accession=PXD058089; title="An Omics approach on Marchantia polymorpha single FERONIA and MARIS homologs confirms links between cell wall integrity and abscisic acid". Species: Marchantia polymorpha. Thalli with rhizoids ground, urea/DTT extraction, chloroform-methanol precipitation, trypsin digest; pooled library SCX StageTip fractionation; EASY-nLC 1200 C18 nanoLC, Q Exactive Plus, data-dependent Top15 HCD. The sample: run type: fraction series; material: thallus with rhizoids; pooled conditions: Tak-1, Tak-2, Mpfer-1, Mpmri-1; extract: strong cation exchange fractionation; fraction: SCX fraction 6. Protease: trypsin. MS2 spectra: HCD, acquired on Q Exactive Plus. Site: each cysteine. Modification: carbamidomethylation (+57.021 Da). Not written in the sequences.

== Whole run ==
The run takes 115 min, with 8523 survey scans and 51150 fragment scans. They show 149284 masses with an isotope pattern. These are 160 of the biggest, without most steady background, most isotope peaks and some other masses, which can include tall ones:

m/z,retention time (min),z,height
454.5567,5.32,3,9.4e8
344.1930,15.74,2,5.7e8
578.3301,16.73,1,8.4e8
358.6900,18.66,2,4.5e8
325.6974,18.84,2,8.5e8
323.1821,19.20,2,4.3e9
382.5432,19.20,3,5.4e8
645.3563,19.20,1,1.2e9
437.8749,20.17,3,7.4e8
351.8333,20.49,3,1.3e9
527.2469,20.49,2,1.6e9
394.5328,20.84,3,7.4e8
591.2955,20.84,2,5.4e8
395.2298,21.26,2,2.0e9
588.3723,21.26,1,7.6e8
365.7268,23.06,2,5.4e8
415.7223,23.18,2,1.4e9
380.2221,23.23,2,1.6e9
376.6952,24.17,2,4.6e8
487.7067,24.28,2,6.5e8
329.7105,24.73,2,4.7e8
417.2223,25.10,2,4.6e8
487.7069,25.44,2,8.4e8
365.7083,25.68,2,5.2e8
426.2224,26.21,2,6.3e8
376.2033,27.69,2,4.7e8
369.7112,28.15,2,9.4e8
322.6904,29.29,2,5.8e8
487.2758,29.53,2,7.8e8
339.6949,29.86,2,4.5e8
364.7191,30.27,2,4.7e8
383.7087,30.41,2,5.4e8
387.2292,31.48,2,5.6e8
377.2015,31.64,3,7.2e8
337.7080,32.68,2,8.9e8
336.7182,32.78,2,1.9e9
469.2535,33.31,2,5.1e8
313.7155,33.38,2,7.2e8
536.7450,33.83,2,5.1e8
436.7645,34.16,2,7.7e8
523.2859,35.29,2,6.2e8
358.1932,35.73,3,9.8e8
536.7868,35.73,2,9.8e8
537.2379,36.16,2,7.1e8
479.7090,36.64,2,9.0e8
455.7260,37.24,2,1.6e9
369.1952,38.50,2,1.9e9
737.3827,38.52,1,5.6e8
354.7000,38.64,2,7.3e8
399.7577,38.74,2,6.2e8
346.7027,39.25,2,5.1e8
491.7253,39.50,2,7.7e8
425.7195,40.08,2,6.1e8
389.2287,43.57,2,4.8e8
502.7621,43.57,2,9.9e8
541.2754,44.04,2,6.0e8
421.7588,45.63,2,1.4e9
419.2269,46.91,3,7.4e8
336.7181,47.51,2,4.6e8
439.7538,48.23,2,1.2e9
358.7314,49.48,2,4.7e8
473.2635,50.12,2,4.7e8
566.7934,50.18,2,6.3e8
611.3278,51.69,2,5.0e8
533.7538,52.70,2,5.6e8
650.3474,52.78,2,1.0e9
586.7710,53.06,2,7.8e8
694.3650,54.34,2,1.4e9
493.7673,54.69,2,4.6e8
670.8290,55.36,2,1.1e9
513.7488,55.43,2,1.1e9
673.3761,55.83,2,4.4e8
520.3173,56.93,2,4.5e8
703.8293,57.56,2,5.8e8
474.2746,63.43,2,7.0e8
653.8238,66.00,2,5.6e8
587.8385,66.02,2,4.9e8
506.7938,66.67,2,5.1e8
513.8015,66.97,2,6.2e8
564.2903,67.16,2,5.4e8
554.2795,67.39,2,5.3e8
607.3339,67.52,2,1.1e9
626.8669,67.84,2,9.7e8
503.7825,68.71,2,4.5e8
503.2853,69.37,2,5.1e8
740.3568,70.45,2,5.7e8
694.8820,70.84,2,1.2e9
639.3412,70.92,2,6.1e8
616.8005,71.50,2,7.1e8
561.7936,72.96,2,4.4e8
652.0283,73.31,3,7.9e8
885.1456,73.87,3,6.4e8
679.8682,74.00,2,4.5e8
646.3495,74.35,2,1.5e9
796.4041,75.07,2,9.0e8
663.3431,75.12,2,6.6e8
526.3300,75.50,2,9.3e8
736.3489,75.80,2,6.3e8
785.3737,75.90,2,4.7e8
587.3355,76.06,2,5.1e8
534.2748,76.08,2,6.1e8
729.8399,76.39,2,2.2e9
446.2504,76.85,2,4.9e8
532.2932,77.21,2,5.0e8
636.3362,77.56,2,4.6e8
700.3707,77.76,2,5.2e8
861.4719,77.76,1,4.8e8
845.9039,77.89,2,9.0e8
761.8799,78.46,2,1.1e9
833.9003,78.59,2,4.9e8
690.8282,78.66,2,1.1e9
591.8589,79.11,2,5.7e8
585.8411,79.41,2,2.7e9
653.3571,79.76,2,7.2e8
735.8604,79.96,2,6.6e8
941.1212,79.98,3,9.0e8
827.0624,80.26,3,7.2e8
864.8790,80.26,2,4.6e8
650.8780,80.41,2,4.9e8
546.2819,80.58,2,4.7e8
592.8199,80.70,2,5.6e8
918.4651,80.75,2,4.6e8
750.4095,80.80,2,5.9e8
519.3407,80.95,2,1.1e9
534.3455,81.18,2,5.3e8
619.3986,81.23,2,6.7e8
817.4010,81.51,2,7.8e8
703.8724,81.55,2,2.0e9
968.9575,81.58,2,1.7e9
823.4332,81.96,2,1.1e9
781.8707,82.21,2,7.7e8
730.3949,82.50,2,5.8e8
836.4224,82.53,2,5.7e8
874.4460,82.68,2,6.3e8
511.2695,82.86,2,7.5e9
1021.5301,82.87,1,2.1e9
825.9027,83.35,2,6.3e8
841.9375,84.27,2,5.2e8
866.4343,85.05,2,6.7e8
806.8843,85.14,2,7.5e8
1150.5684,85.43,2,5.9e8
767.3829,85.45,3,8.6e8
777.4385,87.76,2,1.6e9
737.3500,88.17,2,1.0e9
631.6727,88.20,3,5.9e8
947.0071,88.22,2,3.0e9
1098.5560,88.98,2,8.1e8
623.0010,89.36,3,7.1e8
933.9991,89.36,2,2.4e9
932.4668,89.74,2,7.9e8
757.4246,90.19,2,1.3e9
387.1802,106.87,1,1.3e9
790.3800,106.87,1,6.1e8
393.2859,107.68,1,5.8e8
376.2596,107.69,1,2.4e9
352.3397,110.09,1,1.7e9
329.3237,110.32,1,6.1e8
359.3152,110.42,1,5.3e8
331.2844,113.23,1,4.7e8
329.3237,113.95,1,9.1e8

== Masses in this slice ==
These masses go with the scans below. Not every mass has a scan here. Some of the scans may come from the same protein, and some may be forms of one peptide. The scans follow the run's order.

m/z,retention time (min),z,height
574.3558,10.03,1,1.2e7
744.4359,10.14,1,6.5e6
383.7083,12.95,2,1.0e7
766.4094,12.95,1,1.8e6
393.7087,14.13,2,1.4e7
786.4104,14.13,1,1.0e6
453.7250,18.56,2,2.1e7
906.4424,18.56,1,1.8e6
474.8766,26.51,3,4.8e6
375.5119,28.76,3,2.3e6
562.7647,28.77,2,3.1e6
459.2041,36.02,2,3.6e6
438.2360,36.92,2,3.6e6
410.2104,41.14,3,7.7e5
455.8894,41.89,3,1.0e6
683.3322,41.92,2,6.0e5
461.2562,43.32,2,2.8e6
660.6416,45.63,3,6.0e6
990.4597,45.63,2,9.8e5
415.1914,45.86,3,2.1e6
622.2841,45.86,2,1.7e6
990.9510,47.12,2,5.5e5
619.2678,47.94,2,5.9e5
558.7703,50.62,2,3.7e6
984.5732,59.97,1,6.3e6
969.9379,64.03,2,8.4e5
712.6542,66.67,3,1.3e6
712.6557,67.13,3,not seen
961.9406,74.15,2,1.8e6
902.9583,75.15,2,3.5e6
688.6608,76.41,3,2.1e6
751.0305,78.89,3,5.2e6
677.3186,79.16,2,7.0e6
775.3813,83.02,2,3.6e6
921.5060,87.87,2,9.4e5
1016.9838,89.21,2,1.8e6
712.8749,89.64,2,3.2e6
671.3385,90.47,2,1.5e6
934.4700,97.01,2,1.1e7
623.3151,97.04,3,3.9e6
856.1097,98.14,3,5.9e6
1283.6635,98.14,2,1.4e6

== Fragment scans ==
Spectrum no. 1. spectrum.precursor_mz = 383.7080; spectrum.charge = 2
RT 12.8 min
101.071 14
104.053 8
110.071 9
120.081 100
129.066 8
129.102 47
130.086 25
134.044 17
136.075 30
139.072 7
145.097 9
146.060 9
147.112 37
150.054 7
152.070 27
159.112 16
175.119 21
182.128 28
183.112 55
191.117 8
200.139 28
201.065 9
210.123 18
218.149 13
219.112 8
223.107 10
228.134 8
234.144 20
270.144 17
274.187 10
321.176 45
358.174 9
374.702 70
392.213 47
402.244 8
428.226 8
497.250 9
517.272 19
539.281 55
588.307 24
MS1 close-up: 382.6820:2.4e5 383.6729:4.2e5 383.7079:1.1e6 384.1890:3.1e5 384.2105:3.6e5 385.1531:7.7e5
Likeliest peptide: QVFASSK
Match confidence: very strong, 99%
What each peak is:
- y1 +K, 147.112
- y2 +S, 234.144
- y3 +S, 321.176
- y4 +A, 392.213
- y5 +F, 539.281
- y5^2, 270.144
- b2 +QV, 228.134
- y1-H2O, 129.102
- y1-NH3, 130.086
- b2-H2O, 210.123
- b3-NH3, 358.174
- b4-H2O, 428.226
- a1, 101.071
- a2, 200.139
- precursor-H2O^2, 374.702
- internal FA-CO, 191.117
- internal FA, 219.112
- immonium F, 120.081

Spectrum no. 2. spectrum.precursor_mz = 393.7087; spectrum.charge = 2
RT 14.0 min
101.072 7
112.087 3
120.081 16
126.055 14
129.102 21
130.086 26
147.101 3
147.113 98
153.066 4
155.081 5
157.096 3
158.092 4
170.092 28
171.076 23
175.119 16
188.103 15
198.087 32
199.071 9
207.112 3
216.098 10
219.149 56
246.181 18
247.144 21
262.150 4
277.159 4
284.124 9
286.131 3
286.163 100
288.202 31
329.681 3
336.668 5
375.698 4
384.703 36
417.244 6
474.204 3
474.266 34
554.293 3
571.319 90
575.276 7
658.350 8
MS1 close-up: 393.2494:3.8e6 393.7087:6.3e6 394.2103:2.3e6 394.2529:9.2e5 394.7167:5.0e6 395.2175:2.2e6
Likeliest peptide: QSPGELR
Match confidence: very strong, 99%
What each peak is:
- y1 +R, 175.119
- y2 +L, 288.202
- y3 +E, 417.244
- y4 +G, 474.266
- y5 +P, 571.319
- y5^2, 286.163
- y6 +S, 658.350
- y6^2, 329.681
- b2 +QS, 216.098
- y1-NH3, 158.092
- y5-NH3, 554.293
- y5-H2O^2, 277.159
- b2-H2O, 198.087
- b2-NH3, 199.071
- a1, 101.072
- a2, 188.103
- precursor-H2O^2, 384.703
- internal PG, 155.081
- internal PGE, 284.124
- immonium R-NH3, 112.087

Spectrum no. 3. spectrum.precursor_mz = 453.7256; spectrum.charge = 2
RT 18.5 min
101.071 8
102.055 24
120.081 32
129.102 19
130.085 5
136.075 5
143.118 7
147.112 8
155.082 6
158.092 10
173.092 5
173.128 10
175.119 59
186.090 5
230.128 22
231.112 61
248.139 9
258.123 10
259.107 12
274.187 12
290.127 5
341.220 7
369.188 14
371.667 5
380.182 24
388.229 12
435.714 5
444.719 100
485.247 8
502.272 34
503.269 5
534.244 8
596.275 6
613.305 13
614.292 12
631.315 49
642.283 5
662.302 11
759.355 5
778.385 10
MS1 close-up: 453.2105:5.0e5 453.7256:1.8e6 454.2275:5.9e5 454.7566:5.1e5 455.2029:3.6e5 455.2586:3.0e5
Likeliest peptide: QFENNVR
Match confidence: very strong, 99%
What each peak is:
- y1 +R, 175.119
- y2 +V, 274.187
- y3 +N, 388.229
- y4 +N, 502.272
- y5 +E, 631.315
- y6 +F, 778.385
- y1-NH3, 158.092
- y4-NH3, 485.247
- y5-H2O, 613.305
- y5-NH3, 614.292
- b2-H2O, 258.123
- b2-NH3, 259.107
- a1, 101.071
- a2, 248.139
- precursor-H2O^2, 444.719
- immonium E, 102.055
- immonium F, 120.081

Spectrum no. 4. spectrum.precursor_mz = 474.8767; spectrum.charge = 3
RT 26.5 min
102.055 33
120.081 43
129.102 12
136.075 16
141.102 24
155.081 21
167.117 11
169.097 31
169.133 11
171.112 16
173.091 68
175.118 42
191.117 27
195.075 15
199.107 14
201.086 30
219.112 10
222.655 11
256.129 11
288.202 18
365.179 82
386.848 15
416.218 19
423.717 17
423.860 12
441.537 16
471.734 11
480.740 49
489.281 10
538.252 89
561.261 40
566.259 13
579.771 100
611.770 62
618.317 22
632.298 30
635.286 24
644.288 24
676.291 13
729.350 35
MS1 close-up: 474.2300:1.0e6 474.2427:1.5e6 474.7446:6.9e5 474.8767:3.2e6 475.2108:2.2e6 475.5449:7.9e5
Likeliest peptide: AEM[+15.9949]DEEEELRR
Match confidence: very strong, 99%
What each peak is:
- y1 +R, 175.118
- y3^2 +LR, 222.655
- y6^2 +EEE, 416.218
- y7^2 +E, 480.740
- y8^2 +D, 538.252
- y9^2 +M[+15.9949], 611.770
- y10^2 +E, 676.291
- b2 +AE, 201.086
- y7-H2O^2, 471.734
- y9-CH4SO^2, 579.771
- y10-CH4SO^2, 644.288
- a2, 173.091
- immonium E, 102.055

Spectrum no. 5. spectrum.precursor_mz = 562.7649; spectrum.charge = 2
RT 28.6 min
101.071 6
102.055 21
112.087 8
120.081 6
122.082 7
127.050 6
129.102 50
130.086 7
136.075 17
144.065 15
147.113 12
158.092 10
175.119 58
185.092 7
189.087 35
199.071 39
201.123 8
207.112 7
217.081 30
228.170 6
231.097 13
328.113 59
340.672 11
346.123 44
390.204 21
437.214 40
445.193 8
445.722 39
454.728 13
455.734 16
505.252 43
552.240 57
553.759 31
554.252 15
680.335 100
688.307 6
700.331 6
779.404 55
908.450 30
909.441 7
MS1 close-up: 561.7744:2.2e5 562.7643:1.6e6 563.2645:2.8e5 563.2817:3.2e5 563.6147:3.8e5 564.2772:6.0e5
Likeliest peptide: DTEVKDFDR
Match confidence: very strong, 99%
What each peak is:
- y1 +R, 175.119
- y3 +FD, 437.214
- y4 +D, 552.240
- y5 +K, 680.335
- y5^2, 340.672
- y6 +V, 779.404
- y6^2, 390.204
- y7 +E, 908.450
- y7^2, 454.728
- y8^2 +T, 505.252
- b2 +DT, 217.081
- b3 +E, 346.123
- b4 +V, 445.193
- b6 +KD, 688.307
- y1-NH3, 158.092
- y7-H2O^2, 445.722
- b2-H2O, 199.071
- b3-H2O, 328.113
- a2, 189.087
- precursor-H2O^2, 553.759
- precursor-NH3^2, 554.252
- internal VK, 228.170
- internal TE, 231.097
- immonium E, 102.055
- immonium R-NH3, 112.087
- immonium F, 120.081

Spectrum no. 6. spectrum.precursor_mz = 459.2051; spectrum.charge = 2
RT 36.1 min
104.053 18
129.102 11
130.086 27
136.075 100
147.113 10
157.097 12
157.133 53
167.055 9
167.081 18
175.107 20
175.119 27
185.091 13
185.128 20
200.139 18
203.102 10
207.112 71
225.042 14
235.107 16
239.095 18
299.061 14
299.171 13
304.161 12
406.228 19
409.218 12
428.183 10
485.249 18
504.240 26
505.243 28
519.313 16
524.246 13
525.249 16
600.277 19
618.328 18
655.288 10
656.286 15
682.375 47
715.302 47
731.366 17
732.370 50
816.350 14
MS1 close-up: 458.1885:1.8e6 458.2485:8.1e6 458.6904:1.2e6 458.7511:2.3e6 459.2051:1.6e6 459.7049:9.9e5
Likeliest peptide: TTDDYFR
Match confidence: very strong, 99%
What each peak is:
- y1 +R, 175.119
- y3 +YF, 485.249
- y4 +D, 600.277
- y5 +D, 715.302
- y6 +T, 816.350
- b2 +TT, 203.102
- b2-H2O, 185.091
- a2, 175.107
- immonium Y, 136.075

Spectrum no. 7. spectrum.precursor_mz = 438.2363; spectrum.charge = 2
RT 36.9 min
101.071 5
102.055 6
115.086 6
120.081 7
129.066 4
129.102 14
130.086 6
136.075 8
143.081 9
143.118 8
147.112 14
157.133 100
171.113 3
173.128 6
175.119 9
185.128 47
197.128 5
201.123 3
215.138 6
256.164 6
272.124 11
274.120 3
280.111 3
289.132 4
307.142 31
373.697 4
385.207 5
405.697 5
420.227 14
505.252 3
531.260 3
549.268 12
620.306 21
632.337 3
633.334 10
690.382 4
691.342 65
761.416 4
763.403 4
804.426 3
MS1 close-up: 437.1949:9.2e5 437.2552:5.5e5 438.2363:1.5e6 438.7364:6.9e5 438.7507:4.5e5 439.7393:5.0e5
Likeliest peptide: ALAAELCK
Match confidence: very strong, 99%
What each peak is:
- y1 +K, 147.112
- y2 +C, 307.142
- y3 +L, 420.227
- y4 +E, 549.268
- y5 +A, 620.306
- y6 +A, 691.342
- y7 +L, 804.426
- b2 +AL, 185.128
- b3 +A, 256.164
- y1-H2O, 129.102
- y1-NH3, 130.086
- y2-H2O, 289.132
- y4-H2O, 531.260
- a2, 157.133
- internal AA-CO, 115.086
- internal AA, 143.081
- internal AAE, 272.124
- internal LC, 274.120
- internal LAAE, 385.207
- immonium E, 102.055

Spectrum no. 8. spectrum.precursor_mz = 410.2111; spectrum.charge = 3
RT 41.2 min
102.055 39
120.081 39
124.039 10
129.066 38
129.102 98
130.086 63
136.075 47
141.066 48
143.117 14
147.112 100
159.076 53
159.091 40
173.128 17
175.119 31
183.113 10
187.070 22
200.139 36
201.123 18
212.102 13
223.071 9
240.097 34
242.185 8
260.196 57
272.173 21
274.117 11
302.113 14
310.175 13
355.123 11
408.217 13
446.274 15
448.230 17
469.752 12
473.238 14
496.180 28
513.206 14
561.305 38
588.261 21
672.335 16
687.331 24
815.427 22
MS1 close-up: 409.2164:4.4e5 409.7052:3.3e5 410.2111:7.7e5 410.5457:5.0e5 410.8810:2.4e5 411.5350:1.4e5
Likeliest peptide: GENIKVDYYK
Match confidence: very strong, 99%
What each peak is:
- y1 +K, 147.112
- y2 +Y, 310.175
- y3 +Y, 473.238
- y4 +D, 588.261
- y5 +V, 687.331
- y6 +K, 815.427
- y6^2, 408.217
- b2 +GE, 187.070
- y1-H2O, 129.102
- y1-NH3, 130.086
- a2, 159.076
- immonium E, 102.055
- immonium Y, 136.075

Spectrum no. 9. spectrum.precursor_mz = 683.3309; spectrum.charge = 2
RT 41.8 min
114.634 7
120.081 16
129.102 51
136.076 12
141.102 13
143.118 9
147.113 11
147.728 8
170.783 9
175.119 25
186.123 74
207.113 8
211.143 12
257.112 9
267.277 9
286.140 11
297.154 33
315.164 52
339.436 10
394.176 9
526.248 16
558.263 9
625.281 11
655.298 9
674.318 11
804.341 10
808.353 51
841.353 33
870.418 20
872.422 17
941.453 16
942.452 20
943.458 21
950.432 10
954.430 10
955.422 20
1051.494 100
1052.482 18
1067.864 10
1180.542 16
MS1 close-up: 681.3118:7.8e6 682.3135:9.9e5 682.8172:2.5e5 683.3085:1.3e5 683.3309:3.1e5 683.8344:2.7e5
Likeliest peptide: GKEPISEDDFTK
Match confidence: very strong, 99%
What each peak is:
- y1 +K, 147.113
- y5, 625.281
- y7 +SE, 841.353
- y8 +I, 954.430
- y9 +P, 1051.494
- y9^2, 526.248
- y10 +E, 1180.542
- b2 +GK, 186.123
- b3 +E, 315.164
- y1-H2O, 129.102
- b3-H2O, 297.154
- precursor-H2O^2, 674.318
- internal PI, 211.143
- immonium F, 120.081

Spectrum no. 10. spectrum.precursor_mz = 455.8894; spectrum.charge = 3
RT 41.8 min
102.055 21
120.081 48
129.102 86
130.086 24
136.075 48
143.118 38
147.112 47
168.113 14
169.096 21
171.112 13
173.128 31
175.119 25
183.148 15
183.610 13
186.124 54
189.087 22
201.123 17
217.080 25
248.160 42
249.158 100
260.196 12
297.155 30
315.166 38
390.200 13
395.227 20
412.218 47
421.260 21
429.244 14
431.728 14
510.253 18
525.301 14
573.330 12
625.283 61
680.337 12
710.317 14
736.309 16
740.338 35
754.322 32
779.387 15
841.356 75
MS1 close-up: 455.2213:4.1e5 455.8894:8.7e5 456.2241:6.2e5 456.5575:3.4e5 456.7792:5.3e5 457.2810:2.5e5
Same neutral mass as scan 9, at another charge and at about the same time. The peaks in common include scan 9's b2, b3, y1, y5 and y7.
Likeliest peptide: GKEPISEDDFTK
Match confidence: very strong, 99%
What each peak is:
- y1 +K, 147.112
- y2 +T, 248.160
- y3 +F, 395.227
- y4 +D, 510.253
- y5 +D, 625.283
- y6 +E, 754.322
- y7 +S, 841.356
- b2 +GK, 186.124
- b3 +E, 315.166
- b4 +P, 412.218
- b5 +I, 525.301
- y1-H2O, 129.102
- y1-NH3, 130.086
- y6-H2O, 736.309
- b2-H2O, 168.113
- b2-NH3, 169.096
- b3-H2O, 297.155
- internal IS-CO, 173.128
- internal SE-CO, 189.087
- internal IS, 201.123
- internal SE, 217.080
- immonium E, 102.055
- immonium F, 120.081

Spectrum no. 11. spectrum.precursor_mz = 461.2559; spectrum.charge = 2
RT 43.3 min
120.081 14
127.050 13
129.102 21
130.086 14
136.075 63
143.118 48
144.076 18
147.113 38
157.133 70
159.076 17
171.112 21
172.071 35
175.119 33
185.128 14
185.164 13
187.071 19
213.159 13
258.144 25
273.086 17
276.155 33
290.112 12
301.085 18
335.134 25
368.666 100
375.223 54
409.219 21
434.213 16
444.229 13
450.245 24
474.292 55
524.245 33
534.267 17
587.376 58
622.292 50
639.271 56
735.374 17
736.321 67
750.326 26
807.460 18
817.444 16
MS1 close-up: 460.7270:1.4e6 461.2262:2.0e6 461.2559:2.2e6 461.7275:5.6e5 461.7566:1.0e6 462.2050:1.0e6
Likeliest peptide: NGYLVVEK
Match confidence: very strong, 99%
What each peak is:
- y1 +K, 147.113
- y2 +E, 276.155
- y3 +V, 375.223
- y4 +V, 474.292
- y5 +L, 587.376
- y7 +GY, 807.460
- b2 +NG, 172.071
- b3 +Y, 335.134
- y1-H2O, 129.102
- y1-NH3, 130.086
- y2-H2O, 258.144
- a2, 144.076
- immonium Y, 136.075

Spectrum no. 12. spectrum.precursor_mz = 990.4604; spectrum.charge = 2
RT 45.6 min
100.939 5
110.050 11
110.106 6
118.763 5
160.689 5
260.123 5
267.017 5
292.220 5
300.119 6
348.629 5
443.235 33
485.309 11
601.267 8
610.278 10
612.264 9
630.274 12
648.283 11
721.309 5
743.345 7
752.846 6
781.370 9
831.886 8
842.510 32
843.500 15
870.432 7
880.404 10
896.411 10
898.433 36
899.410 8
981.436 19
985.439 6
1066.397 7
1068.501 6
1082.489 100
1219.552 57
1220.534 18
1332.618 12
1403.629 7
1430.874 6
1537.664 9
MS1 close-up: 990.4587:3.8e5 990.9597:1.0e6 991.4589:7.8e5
Likeliest peptide: STETGTAIHPTYYDNGPR
Match confidence: strong, 90%
What each peak is:
- y4, 443.235
- y8, 985.439
- y9 +P, 1082.489
- y10 +H, 1219.552
- y10^2, 610.278
- y11 +I, 1332.618
- y14^2 +GTA, 781.370
- y15^2 +T, 831.886
- y16^2 +E, 896.411
- b7, 648.283
- b9 +IH, 898.433
- b14, 1537.664
- y10-H2O^2, 601.267
- b3-H2O, 300.119
- b7-H2O, 630.274
- b8-H2O, 743.345
- b9-H2O, 880.404
- a9, 870.432
- precursor-H2O^2, 981.436
- internal TGT, 260.123

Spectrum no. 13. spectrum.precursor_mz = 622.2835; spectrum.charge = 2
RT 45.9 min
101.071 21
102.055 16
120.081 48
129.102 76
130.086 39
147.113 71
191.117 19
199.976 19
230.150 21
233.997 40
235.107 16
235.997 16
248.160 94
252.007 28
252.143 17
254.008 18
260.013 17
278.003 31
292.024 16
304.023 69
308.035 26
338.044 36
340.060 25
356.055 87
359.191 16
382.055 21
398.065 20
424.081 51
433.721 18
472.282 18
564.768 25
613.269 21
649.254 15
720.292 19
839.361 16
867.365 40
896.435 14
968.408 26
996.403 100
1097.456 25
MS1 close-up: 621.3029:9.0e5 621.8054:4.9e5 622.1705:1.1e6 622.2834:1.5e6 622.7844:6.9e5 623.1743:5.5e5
Likeliest peptide: DFDRDAFETK
Match confidence: very strong, 99%
What each peak is:
- y1 +K, 147.113
- y2 +T, 248.160
- y7^2, 433.721
- y9^2 +FD, 564.768
- b5, 649.254
- b6 +A, 720.292
- b7 +F, 867.365
- b8 +E, 996.403
- b9 +T, 1097.456
- y1-H2O, 129.102
- y1-NH3, 130.086
- y2-H2O, 230.150
- y3-H2O, 359.191
- a2, 235.107
- a7, 839.361
- a8, 968.408
- immonium E, 102.055
- immonium F, 120.081

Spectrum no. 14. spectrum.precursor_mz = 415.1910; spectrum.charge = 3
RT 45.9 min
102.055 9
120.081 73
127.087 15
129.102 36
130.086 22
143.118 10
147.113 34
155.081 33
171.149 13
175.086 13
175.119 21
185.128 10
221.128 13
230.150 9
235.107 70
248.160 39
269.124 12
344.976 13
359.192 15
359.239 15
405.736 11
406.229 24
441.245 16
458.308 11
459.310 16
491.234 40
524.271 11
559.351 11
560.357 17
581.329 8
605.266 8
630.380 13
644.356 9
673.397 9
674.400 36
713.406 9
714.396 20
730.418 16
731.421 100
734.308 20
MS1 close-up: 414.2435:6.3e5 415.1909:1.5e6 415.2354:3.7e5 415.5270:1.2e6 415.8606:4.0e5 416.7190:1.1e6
Likeliest peptide: DFDRDAFETK
Match confidence: strong, 90%
What each peak is:
- y1 +K, 147.113
- y2 +T, 248.160
- y4 +FE, 524.271
- y8^2, 491.234
- y1-H2O, 129.102
- y1-NH3, 130.086
- y2-H2O, 230.150
- y3-H2O, 359.192
- a2, 235.107
- immonium E, 102.055
- immonium F, 120.081

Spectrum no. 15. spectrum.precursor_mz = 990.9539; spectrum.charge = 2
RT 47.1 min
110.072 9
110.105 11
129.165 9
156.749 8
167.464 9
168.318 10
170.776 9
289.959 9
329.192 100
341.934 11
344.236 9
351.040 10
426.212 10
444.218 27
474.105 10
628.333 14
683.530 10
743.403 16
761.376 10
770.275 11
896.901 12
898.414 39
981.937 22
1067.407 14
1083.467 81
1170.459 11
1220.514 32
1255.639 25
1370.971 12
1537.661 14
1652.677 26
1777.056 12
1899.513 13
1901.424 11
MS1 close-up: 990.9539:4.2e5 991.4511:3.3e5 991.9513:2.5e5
Relative to scan 12, the neutral mass is about 0.99 Da heavier. Shared peaks include scan 12's b9 and b14. Moved by the same mass, divided by the ion's charge: that scan's y4 to 444.218, y9 to 1083.467, y10 to 1220.514, y16^2 to 896.901.
Likeliest peptide: STETGTAIHPTYYDN[+0.9840]GPR
Match confidence: moderate, 80%
What each peak is:
- y3 +GPR, 329.192
- y4 +N[+0.9840], 444.218
- y9, 1083.467
- y10 +H, 1220.514
- y16^2, 896.901
- b8, 761.376
- b9 +H, 898.414
- b14, 1537.661
- b15 +N[+0.9840], 1652.677
- precursor-H2O^2, 981.937
- immonium H, 110.072

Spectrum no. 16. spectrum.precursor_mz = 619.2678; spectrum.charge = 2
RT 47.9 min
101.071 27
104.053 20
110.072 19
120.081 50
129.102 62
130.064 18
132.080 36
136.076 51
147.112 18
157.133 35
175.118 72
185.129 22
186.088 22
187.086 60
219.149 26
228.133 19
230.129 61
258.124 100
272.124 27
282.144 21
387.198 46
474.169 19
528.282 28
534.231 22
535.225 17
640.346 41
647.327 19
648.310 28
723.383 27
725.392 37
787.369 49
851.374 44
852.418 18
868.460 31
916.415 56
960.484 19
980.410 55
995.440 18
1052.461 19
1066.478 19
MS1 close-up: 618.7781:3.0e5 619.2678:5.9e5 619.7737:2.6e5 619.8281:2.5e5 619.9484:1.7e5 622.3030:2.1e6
Likeliest peptide: AWEGM[+15.9949]IM[+15.9949]PDR
Match confidence: moderate, 80%
What each peak is:
- y1 +R, 175.118
- y3 +PD, 387.198
- y4 +M[+15.9949], 534.231
- y7 +GM[+15.9949]I, 851.374
- y8 +E, 980.410
- b2 +AW, 258.124
- y8-CH4SO, 916.415
- a2, 230.129
- immonium M, 104.053

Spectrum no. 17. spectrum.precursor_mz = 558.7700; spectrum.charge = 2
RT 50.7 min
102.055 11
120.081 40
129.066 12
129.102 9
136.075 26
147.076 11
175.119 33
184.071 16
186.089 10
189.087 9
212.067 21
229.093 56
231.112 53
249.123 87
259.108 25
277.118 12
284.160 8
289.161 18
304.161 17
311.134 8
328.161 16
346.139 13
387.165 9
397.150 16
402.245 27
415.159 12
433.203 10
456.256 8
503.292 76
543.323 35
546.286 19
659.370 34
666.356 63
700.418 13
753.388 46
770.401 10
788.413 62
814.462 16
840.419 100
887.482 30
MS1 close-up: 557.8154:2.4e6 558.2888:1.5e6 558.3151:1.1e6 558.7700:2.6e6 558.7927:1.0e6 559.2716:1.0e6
Likeliest peptide: EFSSYTLNR
Match confidence: very strong, 99%
What each peak is:
- y1 +R, 175.119
- y2 +N, 289.161
- y3 +L, 402.245
- y4 +T, 503.292
- y5 +Y, 666.356
- y6 +S, 753.388
- y7 +S, 840.419
- b2 +EF, 277.118
- b2-H2O, 259.108
- b3-H2O, 346.139
- a1, 102.055
- a2, 249.123
- immonium F, 120.081
- immonium Y, 136.075
Likely interfering peptide: NNVELLEER (2+, m/z 558.29): b2 229.093, y2 304.161, b3 328.161, y3 433.203, y4 546.286, y5 659.370, y6 788.413, y7 887.482

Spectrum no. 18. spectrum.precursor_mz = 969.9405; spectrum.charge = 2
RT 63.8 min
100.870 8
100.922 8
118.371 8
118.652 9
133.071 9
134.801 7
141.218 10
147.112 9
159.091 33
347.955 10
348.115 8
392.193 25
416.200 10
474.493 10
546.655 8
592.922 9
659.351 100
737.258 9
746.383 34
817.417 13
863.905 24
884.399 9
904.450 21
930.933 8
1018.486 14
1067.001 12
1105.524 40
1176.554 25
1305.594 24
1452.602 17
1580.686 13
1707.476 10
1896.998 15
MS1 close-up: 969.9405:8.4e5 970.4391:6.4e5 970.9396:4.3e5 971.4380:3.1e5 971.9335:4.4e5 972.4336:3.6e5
Likeliest peptide: ATWGAM[+15.9949]EASNSASPGLGGMK
Match confidence: very strong, 99%
What each peak is:
- y1 +K, 147.112
- y4 +GGM, 392.193
- y7 +PGL, 659.351
- y8 +S, 746.383
- y9 +A, 817.417
- y10 +S, 904.450
- y11 +N, 1018.486
- y12 +S, 1105.524
- y13 +A, 1176.554
- y14 +E, 1305.594
- y17 +GAM[+15.9949], 1580.686
- immonium W, 159.091

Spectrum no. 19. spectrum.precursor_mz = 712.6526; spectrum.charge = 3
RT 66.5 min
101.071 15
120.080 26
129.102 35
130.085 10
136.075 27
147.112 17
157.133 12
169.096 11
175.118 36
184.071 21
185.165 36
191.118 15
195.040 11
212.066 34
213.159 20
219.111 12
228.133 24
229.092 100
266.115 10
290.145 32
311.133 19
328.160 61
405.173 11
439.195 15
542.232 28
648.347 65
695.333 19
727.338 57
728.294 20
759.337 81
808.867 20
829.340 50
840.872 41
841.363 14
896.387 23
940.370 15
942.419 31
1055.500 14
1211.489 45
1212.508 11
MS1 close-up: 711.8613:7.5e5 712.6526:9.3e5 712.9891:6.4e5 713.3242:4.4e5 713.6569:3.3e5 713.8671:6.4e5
Likeliest peptide: NNVQYPAM[+15.9949]M[+15.9949]LLTADHDDR
Match confidence: very strong, 99%
What each peak is:
- y1 +R, 175.118
- y2 +D, 290.145
- y3 +D, 405.173
- y4 +H, 542.232
- y6 +AD, 728.294
- y7 +T, 829.340
- y8 +L, 942.419
- y9 +L, 1055.500
- y13^2, 759.337
- y14^2 +Y, 840.872
- b2 +NN, 229.092
- b3 +V, 328.160
- y13-CH4SO^2, 727.338
- y14-CH4SO^2, 808.867
- y15-NH3^2, 896.387
- b2-NH3, 212.066
- b3-NH3, 311.133
- b4-NH3, 439.195
- internal PA, 169.096
- internal VQ, 228.133
- immonium Q, 101.071
- immonium Y, 136.075

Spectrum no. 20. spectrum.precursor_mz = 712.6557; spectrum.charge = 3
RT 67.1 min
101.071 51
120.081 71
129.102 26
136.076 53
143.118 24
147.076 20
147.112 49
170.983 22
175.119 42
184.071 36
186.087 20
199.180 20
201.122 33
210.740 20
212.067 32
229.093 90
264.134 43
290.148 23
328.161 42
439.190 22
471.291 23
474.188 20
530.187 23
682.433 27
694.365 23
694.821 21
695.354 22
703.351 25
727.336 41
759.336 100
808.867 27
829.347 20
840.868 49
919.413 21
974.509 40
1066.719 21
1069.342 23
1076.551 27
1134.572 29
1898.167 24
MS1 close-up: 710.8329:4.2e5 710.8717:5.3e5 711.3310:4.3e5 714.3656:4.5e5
Same precursor as scan 19. Recurring here: scan 19's b2, b3, y1, y2, y7, y13^2 and y14^2.
Likeliest peptide: NNVQYPAM[+15.9949]M[+15.9949]LLTADHDDR
Match confidence: strong, 90%
What each peak is:
- y1 +R, 175.119
- y2 +D, 290.148
- y7, 829.347
- y13^2, 759.336
- y14^2 +Y, 840.868
- b2 +NN, 229.093
- b3 +V, 328.161
- y13-CH4SO^2, 727.336
- y14-CH4SO^2, 808.867
- b2-NH3, 212.067
- b4-NH3, 439.190
- immonium Q, 101.071
- immonium Y, 136.076

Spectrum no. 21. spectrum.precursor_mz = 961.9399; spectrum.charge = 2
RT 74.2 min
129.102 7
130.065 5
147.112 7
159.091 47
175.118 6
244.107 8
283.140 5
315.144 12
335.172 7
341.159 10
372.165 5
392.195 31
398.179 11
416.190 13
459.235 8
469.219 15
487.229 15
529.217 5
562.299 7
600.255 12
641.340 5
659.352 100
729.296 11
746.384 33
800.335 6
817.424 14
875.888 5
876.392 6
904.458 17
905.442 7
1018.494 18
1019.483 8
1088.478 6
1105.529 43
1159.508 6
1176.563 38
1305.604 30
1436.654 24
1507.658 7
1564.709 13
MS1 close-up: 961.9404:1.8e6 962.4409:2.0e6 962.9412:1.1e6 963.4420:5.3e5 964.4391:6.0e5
Compared with scan 18, this peptide measures about 16.00 Da lighter. Shared peaks include scan 18's y7, y8, y9, y10, y11, y12, y13 and y14. Shifted by that mass: that scan's y17 to 1564.709.
Likeliest peptide: ATWGAMEASNSASPGLGGMK
Match confidence: very strong, 99%
What each peak is:
- y1 +K, 147.112
- y3 +GM, 335.172
- y4 +G, 392.195
- y6 +GL, 562.299
- y7 +P, 659.352
- y8 +S, 746.384
- y9 +A, 817.424
- y10 +S, 904.458
- y11 +N, 1018.494
- y12 +S, 1105.529
- y13 +A, 1176.563
- y14 +E, 1305.604
- y15 +M, 1436.654
- y17 +GA, 1564.709
- y18^2 +W, 875.888
- b4, 416.190
- b5 +A, 487.229
- y1-H2O, 129.102
- b3-H2O, 341.159
- b4-H2O, 398.179
- b5-H2O, 469.219
- b6-H2O, 600.255
- b7-H2O, 729.296
- b8-H2O, 800.335
- a5, 459.235
- internal WG, 244.107
- internal WGA, 315.144
- immonium W, 159.091
- y18^2 M+1, 876.392

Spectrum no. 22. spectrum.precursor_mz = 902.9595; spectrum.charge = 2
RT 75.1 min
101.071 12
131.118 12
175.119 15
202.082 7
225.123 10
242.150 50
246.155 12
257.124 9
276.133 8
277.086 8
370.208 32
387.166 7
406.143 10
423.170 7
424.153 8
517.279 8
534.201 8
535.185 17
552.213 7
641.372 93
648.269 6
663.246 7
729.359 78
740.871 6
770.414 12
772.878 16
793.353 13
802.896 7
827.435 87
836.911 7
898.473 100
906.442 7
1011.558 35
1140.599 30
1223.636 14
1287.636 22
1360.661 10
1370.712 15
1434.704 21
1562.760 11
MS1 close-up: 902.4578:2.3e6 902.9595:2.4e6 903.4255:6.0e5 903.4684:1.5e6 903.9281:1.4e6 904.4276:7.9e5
Likeliest peptide: IQQFM[+15.9949]EIAGEPANLAR with an M+1 precursor
Match confidence: very strong, 99%
What each peak is:
- y1 +R, 175.119
- y2 +A, 246.155
- y6, 641.372
- y7 +E, 770.414
- y8 +G, 827.435
- y9 +A, 898.473
- y10 +I, 1011.558
- y11 +E, 1140.599
- y12 +M[+15.9949], 1287.636
- y13 +F, 1434.704
- y14 +Q, 1562.760
- b2 +IQ, 242.150
- b3 +Q, 370.208
- b4 +F, 517.279
- b6 +M[+15.9949]E, 793.353
- b7 +I, 906.442
- y12-CH4SO, 1223.636
- y13-CH4SO, 1370.712
- y14-H2O^2, 772.878
- y15-H2O^2, 836.911
- b2-NH3, 225.123
- b6-CH4SO, 729.359
- internal QQ, 257.124
- internal QF, 276.133
- internal M[+15.9949]E, 277.086
- internal FM[+15.9949]E-H2O, 406.143
- internal QFM[+15.9949], 423.170
- internal FM[+15.9949]E, 424.153
- internal QFM[+15.9949]E, 552.213
- immonium Q, 101.071

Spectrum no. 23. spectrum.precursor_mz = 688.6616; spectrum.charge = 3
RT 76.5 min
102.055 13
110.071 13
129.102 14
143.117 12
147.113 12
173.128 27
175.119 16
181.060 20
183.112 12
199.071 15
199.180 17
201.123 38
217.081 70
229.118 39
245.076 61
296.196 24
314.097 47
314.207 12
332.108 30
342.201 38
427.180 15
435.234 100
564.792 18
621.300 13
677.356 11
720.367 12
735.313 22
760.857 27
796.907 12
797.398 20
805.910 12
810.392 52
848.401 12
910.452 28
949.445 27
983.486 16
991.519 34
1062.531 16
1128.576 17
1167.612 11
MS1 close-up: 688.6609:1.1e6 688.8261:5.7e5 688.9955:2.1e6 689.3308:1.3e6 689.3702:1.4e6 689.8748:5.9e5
Likeliest peptide: DESIVDNYHGTLVADPYR
Match confidence: very strong, 99%
What each peak is:
- y1 +R, 175.119
- y3 +PY, 435.234
- y5 +AD, 621.300
- y6 +V, 720.367
- y9 +GTL, 991.519
- y10 +H, 1128.576
- y10^2, 564.792
- y13^2 +DNY, 760.857
- y14^2 +V, 810.392
- y16^2 +SI, 910.452
- b2 +DE, 245.076
- b3 +S, 332.108
- b3-H2O, 314.097
- b4-H2O, 427.180
- a2, 217.081
- internal SI-CO, 173.128
- internal SI-H2O, 183.112
- internal SI, 201.123
- internal TLV-H2O, 296.196
- internal TLV, 314.207
- immonium E, 102.055
- immonium H, 110.071

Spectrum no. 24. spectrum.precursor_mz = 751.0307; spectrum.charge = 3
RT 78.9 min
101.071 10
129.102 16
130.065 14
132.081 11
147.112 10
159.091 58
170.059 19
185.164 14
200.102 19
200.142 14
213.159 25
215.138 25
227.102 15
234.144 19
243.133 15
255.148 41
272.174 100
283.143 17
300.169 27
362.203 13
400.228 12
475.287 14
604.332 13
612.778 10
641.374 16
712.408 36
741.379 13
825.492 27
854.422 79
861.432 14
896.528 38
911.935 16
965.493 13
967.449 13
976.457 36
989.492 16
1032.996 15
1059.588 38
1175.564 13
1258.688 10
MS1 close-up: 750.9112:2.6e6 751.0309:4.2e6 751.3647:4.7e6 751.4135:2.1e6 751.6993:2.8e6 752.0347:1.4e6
Likeliest peptide: WLEDPESAETKDFVEIQSK
Match confidence: very strong, 99%
What each peak is:
- y1 +K, 147.112
- y2 +S, 234.144
- y3 +Q, 362.203
- y4 +I, 475.287
- y5 +E, 604.332
- y8 +DFV, 965.493
- y13^2, 741.379
- y15^2 +PE, 854.422
- y16^2 +D, 911.935
- y17^2 +E, 976.457
- y18^2 +L, 1032.996
- b2 +WL, 300.169
- y1-H2O, 129.102
- y17-H2O^2, 967.449
- a2, 272.174
- internal PE, 227.102
- immonium Q, 101.071
- immonium W, 159.091
Likely interfering peptide: EIAQYALAQIQPR (2+, m/z 750.91): b2 243.133, y3 400.228, y5 641.374, y6 712.408, y7 825.492, y8 896.528, y9 1059.588, y11 1258.688

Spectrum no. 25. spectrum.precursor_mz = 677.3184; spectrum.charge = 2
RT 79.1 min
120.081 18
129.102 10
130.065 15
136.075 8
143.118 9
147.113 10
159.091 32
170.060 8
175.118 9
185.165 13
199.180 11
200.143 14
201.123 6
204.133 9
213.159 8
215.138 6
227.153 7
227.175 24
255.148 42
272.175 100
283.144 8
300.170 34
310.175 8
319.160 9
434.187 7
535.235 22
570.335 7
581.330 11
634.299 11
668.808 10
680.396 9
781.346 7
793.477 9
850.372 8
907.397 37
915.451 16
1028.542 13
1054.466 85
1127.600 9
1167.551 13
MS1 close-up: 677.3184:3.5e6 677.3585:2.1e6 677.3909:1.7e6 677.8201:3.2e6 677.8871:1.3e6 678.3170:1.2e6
Likeliest peptide: WLFGSEVTDDGK
Match confidence: very strong, 99%
What each peak is:
- y1 +K, 147.113
- y2 +G, 204.133
- y3 +D, 319.160
- y4 +D, 434.187
- y5 +T, 535.235
- y6 +V, 634.299
- y8 +SE, 850.372
- y9 +G, 907.397
- y10 +F, 1054.466
- y11 +L, 1167.551
- b2 +WL, 300.170
- y1-H2O, 129.102
- a2, 272.175
- precursor-NH3^2, 668.808
- internal VT, 201.123
- immonium F, 120.081
- immonium W, 159.091

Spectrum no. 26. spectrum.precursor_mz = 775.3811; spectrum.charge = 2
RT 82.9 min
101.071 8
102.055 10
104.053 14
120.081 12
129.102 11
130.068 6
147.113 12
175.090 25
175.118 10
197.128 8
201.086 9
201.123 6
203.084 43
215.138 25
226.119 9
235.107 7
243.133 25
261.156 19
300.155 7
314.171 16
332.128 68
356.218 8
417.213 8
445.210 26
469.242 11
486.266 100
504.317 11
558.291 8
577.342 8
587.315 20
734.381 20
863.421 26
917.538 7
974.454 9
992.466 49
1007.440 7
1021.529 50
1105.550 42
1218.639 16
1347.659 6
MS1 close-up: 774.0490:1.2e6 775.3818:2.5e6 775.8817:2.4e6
Likeliest peptide: MAELLEEFTPQNK
Match confidence: very strong, 99%
What each peak is:
- y1 +K, 147.113
- y2 +N, 261.156
- y4 +PQ, 486.266
- y5 +T, 587.315
- y6 +F, 734.381
- y7 +E, 863.421
- y8 +E, 992.466
- y9 +L, 1105.550
- y10 +L, 1218.639
- b2 +MA, 203.084
- b3 +E, 332.128
- b4 +L, 445.210
- b5 +L, 558.291
- y1-H2O, 129.102
- y4-NH3, 469.242
- y8-H2O, 974.454
- a2, 175.090
- a4, 417.213
- internal AE, 201.086
- internal EL-CO, 215.138
- internal PQ, 226.119
- internal EL, 243.133
- internal AEL, 314.171
- internal ELL, 356.218
- immonium Q, 101.071
- immonium E, 102.055
- immonium M, 104.053
- immonium F, 120.081

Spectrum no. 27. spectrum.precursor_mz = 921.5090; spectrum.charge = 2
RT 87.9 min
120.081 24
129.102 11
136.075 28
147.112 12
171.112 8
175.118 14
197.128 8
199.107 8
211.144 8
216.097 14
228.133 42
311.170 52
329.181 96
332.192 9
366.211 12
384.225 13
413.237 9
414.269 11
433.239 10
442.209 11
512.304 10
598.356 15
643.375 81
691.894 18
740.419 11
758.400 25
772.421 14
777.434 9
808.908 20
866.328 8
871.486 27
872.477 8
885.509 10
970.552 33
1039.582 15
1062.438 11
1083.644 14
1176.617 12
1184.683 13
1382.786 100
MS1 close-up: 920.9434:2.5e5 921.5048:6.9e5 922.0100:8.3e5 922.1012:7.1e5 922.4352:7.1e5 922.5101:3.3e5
Likeliest peptide: LNTMPTTLVLDPLTGQK
Match confidence: very strong, 99%
What each peak is:
- y1 +K, 147.112
- y3 +GQ, 332.192
- y4 +T, 433.239
- y6 +PL, 643.375
- y7 +D, 758.400
- y8 +L, 871.486
- y9 +V, 970.552
- y10 +L, 1083.644
- y11 +T, 1184.683
- y13 +PT, 1382.786
- y13^2, 691.894
- b2 +LN, 228.133
- b3 +T, 329.181
- y1-H2O, 129.102
- b3-H2O, 311.170
- b4-H2O, 442.209
- internal PT-CO, 171.112
- internal PT, 199.107
- internal PL, 211.144
- internal NT, 216.097
- internal PTTL, 413.237
- internal PTTLV, 512.304
Likely interfering peptide: DHAGDGPDTPVFNTYGSFLSSPSPLGK (3+, m/z 921.77): y4 414.269, y6 598.356, y8 772.421, b9 866.328, b11 1062.438, y12 1176.617

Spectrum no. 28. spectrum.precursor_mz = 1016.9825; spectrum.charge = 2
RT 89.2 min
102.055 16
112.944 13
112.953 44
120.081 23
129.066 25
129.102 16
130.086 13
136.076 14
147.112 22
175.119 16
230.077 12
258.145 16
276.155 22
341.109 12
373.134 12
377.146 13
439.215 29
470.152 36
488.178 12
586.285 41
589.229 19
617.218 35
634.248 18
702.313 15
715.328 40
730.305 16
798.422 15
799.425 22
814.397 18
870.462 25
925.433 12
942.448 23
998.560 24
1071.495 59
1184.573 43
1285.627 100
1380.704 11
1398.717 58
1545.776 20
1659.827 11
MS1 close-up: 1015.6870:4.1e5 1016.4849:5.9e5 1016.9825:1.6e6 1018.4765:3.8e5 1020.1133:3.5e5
Likeliest peptide: GAEDNFLTLEQVEFYEK with an M+1 precursor
Match confidence: very strong, 99%
What each peak is:
- y1 +K, 147.112
- y2 +E, 276.155
- y3 +Y, 439.215
- y4 +F, 586.285
- y5 +E, 715.328
- y6 +V, 814.397
- y7 +Q, 942.448
- y8 +E, 1071.495
- y9 +L, 1184.573
- y10 +T, 1285.627
- y11 +L, 1398.717
- y12 +F, 1545.776
- y13 +N, 1659.827
- b2 +GA, 129.066
- b4 +ED, 373.134
- b6 +NF, 634.248
- y1-H2O, 129.102
- y1-NH3, 130.086
- y2-H2O, 258.145
- y7-NH3, 925.433
- y11-H2O, 1380.704
- b5-NH3, 470.152
- b6-NH3, 617.218
- b7-NH3, 730.305
- internal DN, 230.077
- internal DNF, 377.146
- immonium E, 102.055
- immonium F, 120.081
- immonium Y, 136.076

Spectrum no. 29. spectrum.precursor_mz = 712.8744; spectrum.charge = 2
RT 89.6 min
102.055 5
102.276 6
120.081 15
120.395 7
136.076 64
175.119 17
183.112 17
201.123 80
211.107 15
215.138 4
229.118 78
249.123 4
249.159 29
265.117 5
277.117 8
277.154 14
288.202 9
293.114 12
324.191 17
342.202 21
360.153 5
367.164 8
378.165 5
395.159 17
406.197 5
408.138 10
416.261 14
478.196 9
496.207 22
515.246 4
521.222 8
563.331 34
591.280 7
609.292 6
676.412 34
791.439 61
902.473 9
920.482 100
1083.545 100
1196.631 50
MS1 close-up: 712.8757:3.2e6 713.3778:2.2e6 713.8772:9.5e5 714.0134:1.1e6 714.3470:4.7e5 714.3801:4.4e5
Likeliest peptide: EVLYEDIFQLR
Match confidence: very strong, 99%
What each peak is:
- y1 +R, 175.119
- y2 +L, 288.202
- y3 +Q, 416.261
- y4 +F, 563.331
- y5 +I, 676.412
- y6 +D, 791.439
- y7 +E, 920.482
- y8 +Y, 1083.545
- y9 +L, 1196.631
- b2 +EV, 229.118
- b3 +L, 342.202
- y7-H2O, 902.473
- b2-H2O, 211.107
- b3-H2O, 324.191
- a1, 102.055
- a2, 201.123
- internal LY-CO, 249.159
- internal YE-CO, 265.117
- internal LY, 277.154
- internal YE, 293.114
- internal LYE, 406.197
- internal YED, 408.138
- internal LYED, 521.222
- immonium F, 120.081
- immonium Y, 136.076

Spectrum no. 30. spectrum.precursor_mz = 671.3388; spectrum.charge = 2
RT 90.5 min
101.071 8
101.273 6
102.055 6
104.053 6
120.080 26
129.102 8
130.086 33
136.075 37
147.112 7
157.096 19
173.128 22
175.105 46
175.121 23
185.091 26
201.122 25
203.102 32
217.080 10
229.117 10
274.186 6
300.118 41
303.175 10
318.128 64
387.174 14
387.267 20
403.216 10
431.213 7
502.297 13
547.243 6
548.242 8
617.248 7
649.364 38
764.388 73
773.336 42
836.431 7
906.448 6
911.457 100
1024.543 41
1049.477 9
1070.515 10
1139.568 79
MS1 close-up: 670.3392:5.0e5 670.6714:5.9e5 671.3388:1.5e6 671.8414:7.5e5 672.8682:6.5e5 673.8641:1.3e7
Likeliest peptide: TTDLFDFDLVR
Match confidence: very strong, 99%
What each peak is:
- y1 +R, 175.121
- y2 +V, 274.186
- y3 +L, 387.267
- y4 +D, 502.297
- y5 +F, 649.364
- y6 +D, 764.388
- y7 +F, 911.457
- y8 +L, 1024.543
- y9 +D, 1139.568
- b2 +TT, 203.102
- b3 +D, 318.128
- b4 +L, 431.213
- b2-H2O, 185.091
- b3-H2O, 300.118
- a2, 175.105
- a4, 403.216
- internal DL-CO, 201.122
- internal TD, 217.080
- internal DL, 229.117
- immonium F, 120.080

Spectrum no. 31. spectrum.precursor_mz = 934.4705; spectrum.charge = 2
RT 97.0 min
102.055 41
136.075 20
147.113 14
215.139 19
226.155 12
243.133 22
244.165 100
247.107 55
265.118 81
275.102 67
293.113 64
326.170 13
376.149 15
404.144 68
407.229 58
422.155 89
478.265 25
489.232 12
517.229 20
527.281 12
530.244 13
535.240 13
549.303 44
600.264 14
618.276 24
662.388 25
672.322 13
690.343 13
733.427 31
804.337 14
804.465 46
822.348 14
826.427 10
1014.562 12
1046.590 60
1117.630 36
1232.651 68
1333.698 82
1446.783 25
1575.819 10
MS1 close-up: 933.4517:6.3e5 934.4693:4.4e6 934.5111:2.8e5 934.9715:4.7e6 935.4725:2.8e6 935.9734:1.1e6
Likeliest peptide: EYELTDALEAAIAAYPK
Match confidence: very strong, 99%
What each peak is:
- y1 +K, 147.113
- y2 +P, 244.165
- y3 +Y, 407.229
- y4 +A, 478.265
- y5 +A, 549.303
- y6 +I, 662.388
- y7 +A, 733.427
- y8 +A, 804.465
- y10 +LE, 1046.590
- y11 +A, 1117.630
- y12 +D, 1232.651
- y13 +T, 1333.698
- y14 +L, 1446.783
- y15 +E, 1575.819
- b2 +EY, 293.113
- b3 +E, 422.155
- b4 +L, 535.240
- b7 +TDA, 822.348
- y2-H2O, 226.155
- b2-H2O, 275.102
- b3-H2O, 404.144
- b4-H2O, 517.229
- b5-H2O, 618.276
- b7-H2O, 804.337
- a1, 102.055
- a2, 265.118
- internal LT, 215.139
- internal EL, 243.133
- immonium Y, 136.075

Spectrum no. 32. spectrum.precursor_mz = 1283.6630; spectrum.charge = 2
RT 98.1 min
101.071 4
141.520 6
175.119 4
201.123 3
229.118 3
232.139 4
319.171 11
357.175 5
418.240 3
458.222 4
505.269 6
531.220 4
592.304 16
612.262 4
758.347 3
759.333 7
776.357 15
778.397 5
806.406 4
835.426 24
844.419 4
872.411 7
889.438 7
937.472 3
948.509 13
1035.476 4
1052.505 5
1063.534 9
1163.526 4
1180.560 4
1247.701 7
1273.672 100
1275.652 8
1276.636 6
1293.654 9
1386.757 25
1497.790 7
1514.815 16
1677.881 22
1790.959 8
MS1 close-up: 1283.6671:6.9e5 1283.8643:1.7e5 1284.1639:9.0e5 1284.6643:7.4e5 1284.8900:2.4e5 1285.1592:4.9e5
Likeliest peptide: DLQTGNFLYQLPLDIGSVSSVSGR
Match confidence: very strong, 99%
What each peak is:
- y1 +R, 175.119
- y2 +G, 232.139
- y3 +S, 319.171
- y4 +V, 418.240
- y5 +S, 505.269
- y6 +S, 592.304
- y8 +SV, 778.397
- y9 +G, 835.426
- y10 +I, 948.509
- y11 +D, 1063.534
- y13 +PL, 1273.672
- y14 +L, 1386.757
- y15 +Q, 1514.815
- y16 +Y, 1677.881
- y17 +L, 1790.959
- b2 +DL, 229.118
- b3 +Q, 357.175
- b4 +T, 458.222
- b7 +GNF, 776.357
- b8 +L, 889.438
- b9 +Y, 1052.505
- b10 +Q, 1180.560
- b11 +L, 1293.654
- y15-NH3, 1497.790
- b6-NH3, 612.262
- b7-H2O, 758.347
- b7-NH3, 759.333
- b8-NH3, 872.411
- b9-NH3, 1035.476
- b10-NH3, 1163.526
- a2, 201.123
- immonium Q, 101.071

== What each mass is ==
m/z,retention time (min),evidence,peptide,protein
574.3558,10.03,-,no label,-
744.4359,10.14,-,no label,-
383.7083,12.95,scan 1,QVFASSK,Prolyl endopeptidase (A0AAF6BXG0)
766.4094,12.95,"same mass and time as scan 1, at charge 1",QVFASSK,Prolyl endopeptidase (A0AAF6BXG0)
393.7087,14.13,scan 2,QSPGELR,UBC core domain-containing protein (A0A2R6W9P4)
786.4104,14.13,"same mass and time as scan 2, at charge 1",QSPGELR,UBC core domain-containing protein (A0A2R6W9P4)
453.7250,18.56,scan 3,QFENNVR,UBC core domain-containing protein (A0A2R6W9P4)
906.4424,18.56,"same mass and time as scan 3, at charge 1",QFENNVR,UBC core domain-containing protein (A0A2R6W9P4)
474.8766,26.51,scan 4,AEM[+15.9949]DEEEELRR,UBX domain-containing protein (A0AAF6BZA8)
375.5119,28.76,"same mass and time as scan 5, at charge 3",DTEVKDFDR,Prolyl endopeptidase (A0AAF6BXG0)
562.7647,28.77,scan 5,DTEVKDFDR,Prolyl endopeptidase (A0AAF6BXG0)
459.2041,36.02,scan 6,TTDDYFR,Fe2OG dioxygenase domain-containing protein (A0A2R6XJD5)
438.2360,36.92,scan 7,ALAAELCK,Probable bifunctional methylthioribulose-1-phosphate dehydratase/enolase-phosphatase E1 (A0AAF6BYC7)
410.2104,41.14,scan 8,GENIKVDYYK,Lectin 2a (A0AAF6AT37)
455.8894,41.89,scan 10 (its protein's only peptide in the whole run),GKEPISEDDFTK,VLRF1 domain-containing protein (A0A176VWN2) (rests on one peptide)
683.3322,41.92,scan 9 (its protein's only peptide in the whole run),GKEPISEDDFTK,VLRF1 domain-containing protein (A0A176VWN2) (rests on one peptide)
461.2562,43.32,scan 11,NGYLVVEK,Fe2OG dioxygenase domain-containing protein (A0A2R6XJD5)
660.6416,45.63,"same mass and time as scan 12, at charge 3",STETGTAIHPTYYDNGPR,Lectin 2a (A0AAF6AT37)
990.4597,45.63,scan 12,STETGTAIHPTYYDNGPR,Lectin 2a (A0AAF6AT37)
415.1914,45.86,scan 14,DFDRDAFETK,Prolyl endopeptidase (A0AAF6BXG0)
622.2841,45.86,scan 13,DFDRDAFETK,Prolyl endopeptidase (A0AAF6BXG0)
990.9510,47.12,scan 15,STETGTAIHPTYYDN[+0.9840]GPR (uncertain),"Lectin 2a (A0AAF6AT37), if the peptide is right"
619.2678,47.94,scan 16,AWEGM[+15.9949]IM[+15.9949]PDR (uncertain),"UBX domain-containing protein (A0AAF6BZA8), if the peptide is right"
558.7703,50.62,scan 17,EFSSYTLNR,UBX domain-containing protein (A0AAF6BZA8)
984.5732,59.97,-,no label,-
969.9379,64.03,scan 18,ATWGAM[+15.9949]EASNSASPGLGGMK,UBX domain-containing protein (A0AAF6BZA8)
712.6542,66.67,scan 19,NNVQYPAM[+15.9949]M[+15.9949]LLTADHDDR,Prolyl endopeptidase (A0AAF6BXG0)
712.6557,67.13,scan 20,NNVQYPAM[+15.9949]M[+15.9949]LLTADHDDR,Prolyl endopeptidase (A0AAF6BXG0)
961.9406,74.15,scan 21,ATWGAMEASNSASPGLGGMK,UBX domain-containing protein (A0AAF6BZA8)
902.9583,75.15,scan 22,IQQFM[+15.9949]EIAGEPANLAR with an M+1 precursor,UBX domain-containing protein (A0AAF6BZA8)
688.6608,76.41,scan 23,DESIVDNYHGTLVADPYR,Prolyl endopeptidase (A0AAF6BXG0)
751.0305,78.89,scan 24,WLEDPESAETKDFVEIQSK,Prolyl endopeptidase (A0AAF6BXG0)
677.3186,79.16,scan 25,WLFGSEVTDDGK,Prolyl endopeptidase (A0AAF6BXG0)
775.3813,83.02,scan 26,MAELLEEFTPQNK,Fe2OG dioxygenase domain-containing protein (A0A2R6XJD5)
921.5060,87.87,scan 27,LNTMPTTLVLDPLTGQK,UBX domain-containing protein (A0AAF6BZA8)
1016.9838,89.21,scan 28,GAEDNFLTLEQVEFYEK with an M+1 precursor,Fe2OG dioxygenase domain-containing protein (A0A2R6XJD5)
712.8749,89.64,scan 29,EVLYEDIFQLR,UBX domain-containing protein (A0AAF6BZA8)
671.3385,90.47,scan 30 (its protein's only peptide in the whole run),TTDLFDFDLVR,Protein kinase domain-containing protein (A0AAF6BWP8) (rests on one peptide)
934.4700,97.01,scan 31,EYELTDALEAAIAAYPK,Probable bifunctional methylthioribulose-1-phosphate dehydratase/enolase-phosphatase E1 (A0AAF6BYC7)
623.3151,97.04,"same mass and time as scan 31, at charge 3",EYELTDALEAAIAAYPK,Probable bifunctional methylthioribulose-1-phosphate dehydratase/enolase-phosphatase E1 (A0AAF6BYC7)
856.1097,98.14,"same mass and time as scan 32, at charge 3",DLQTGNFLYQLPLDIGSVSSVSGR,Prolyl endopeptidase (A0AAF6BXG0)
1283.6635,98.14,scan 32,DLQTGNFLYQLPLDIGSVSSVSGR,Prolyl endopeptidase (A0AAF6BXG0)

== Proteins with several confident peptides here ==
- Scans 1, 5, 13, 14, 19, 20, 23, 24, 25 and 32: 8 peptides of Prolyl endopeptidase (Mp_7g08530, A0AAF6BXG0). These scans cover residues 122-158, 345-356, 480-503, 539-560 and 747-764 of its 834 residues.
- Scans 2 and 3: 2 peptides of UBC core domain-containing protein (MARPO_0122s0005, A0A2R6W9P4). These scans cover residues 27-33 and 160-166 of its 183 residues.
- Scans 4, 17, 18, 21, 22, 27 and 29: 6 peptides of UBX domain-containing protein (Mp_7g13780, A0AAF6BZA8). These scans cover residues 12-27, 108-118, 146-165, 207-215, 252-268 and 326-336 of its 478 residues. Scan 16 may belong here too.
- Scans 6, 11, 26 and 28: 4 peptides of Fe2OG dioxygenase domain-containing protein (MARPO_0012s0126, A0A2R6XJD5). These scans cover residues 2-26, 40-52 and 65-71 of its 303 residues.
- Scans 7 and 31: 2 peptides of Probable bifunctional methylthioribulose-1-phosphate dehydratase/enolase-phosphatase E1 (Mp_7g11240, A0AAF6BYC7). These scans cover residues 72-79 and 223-239 of its 562 residues.
- Scans 8 and 12: 2 peptides of Lectin 2a (Mp_1g22380, A0AAF6AT37). These scans cover residues 85-102 and 120-129 of its 142 residues. Scan 15 may belong here too.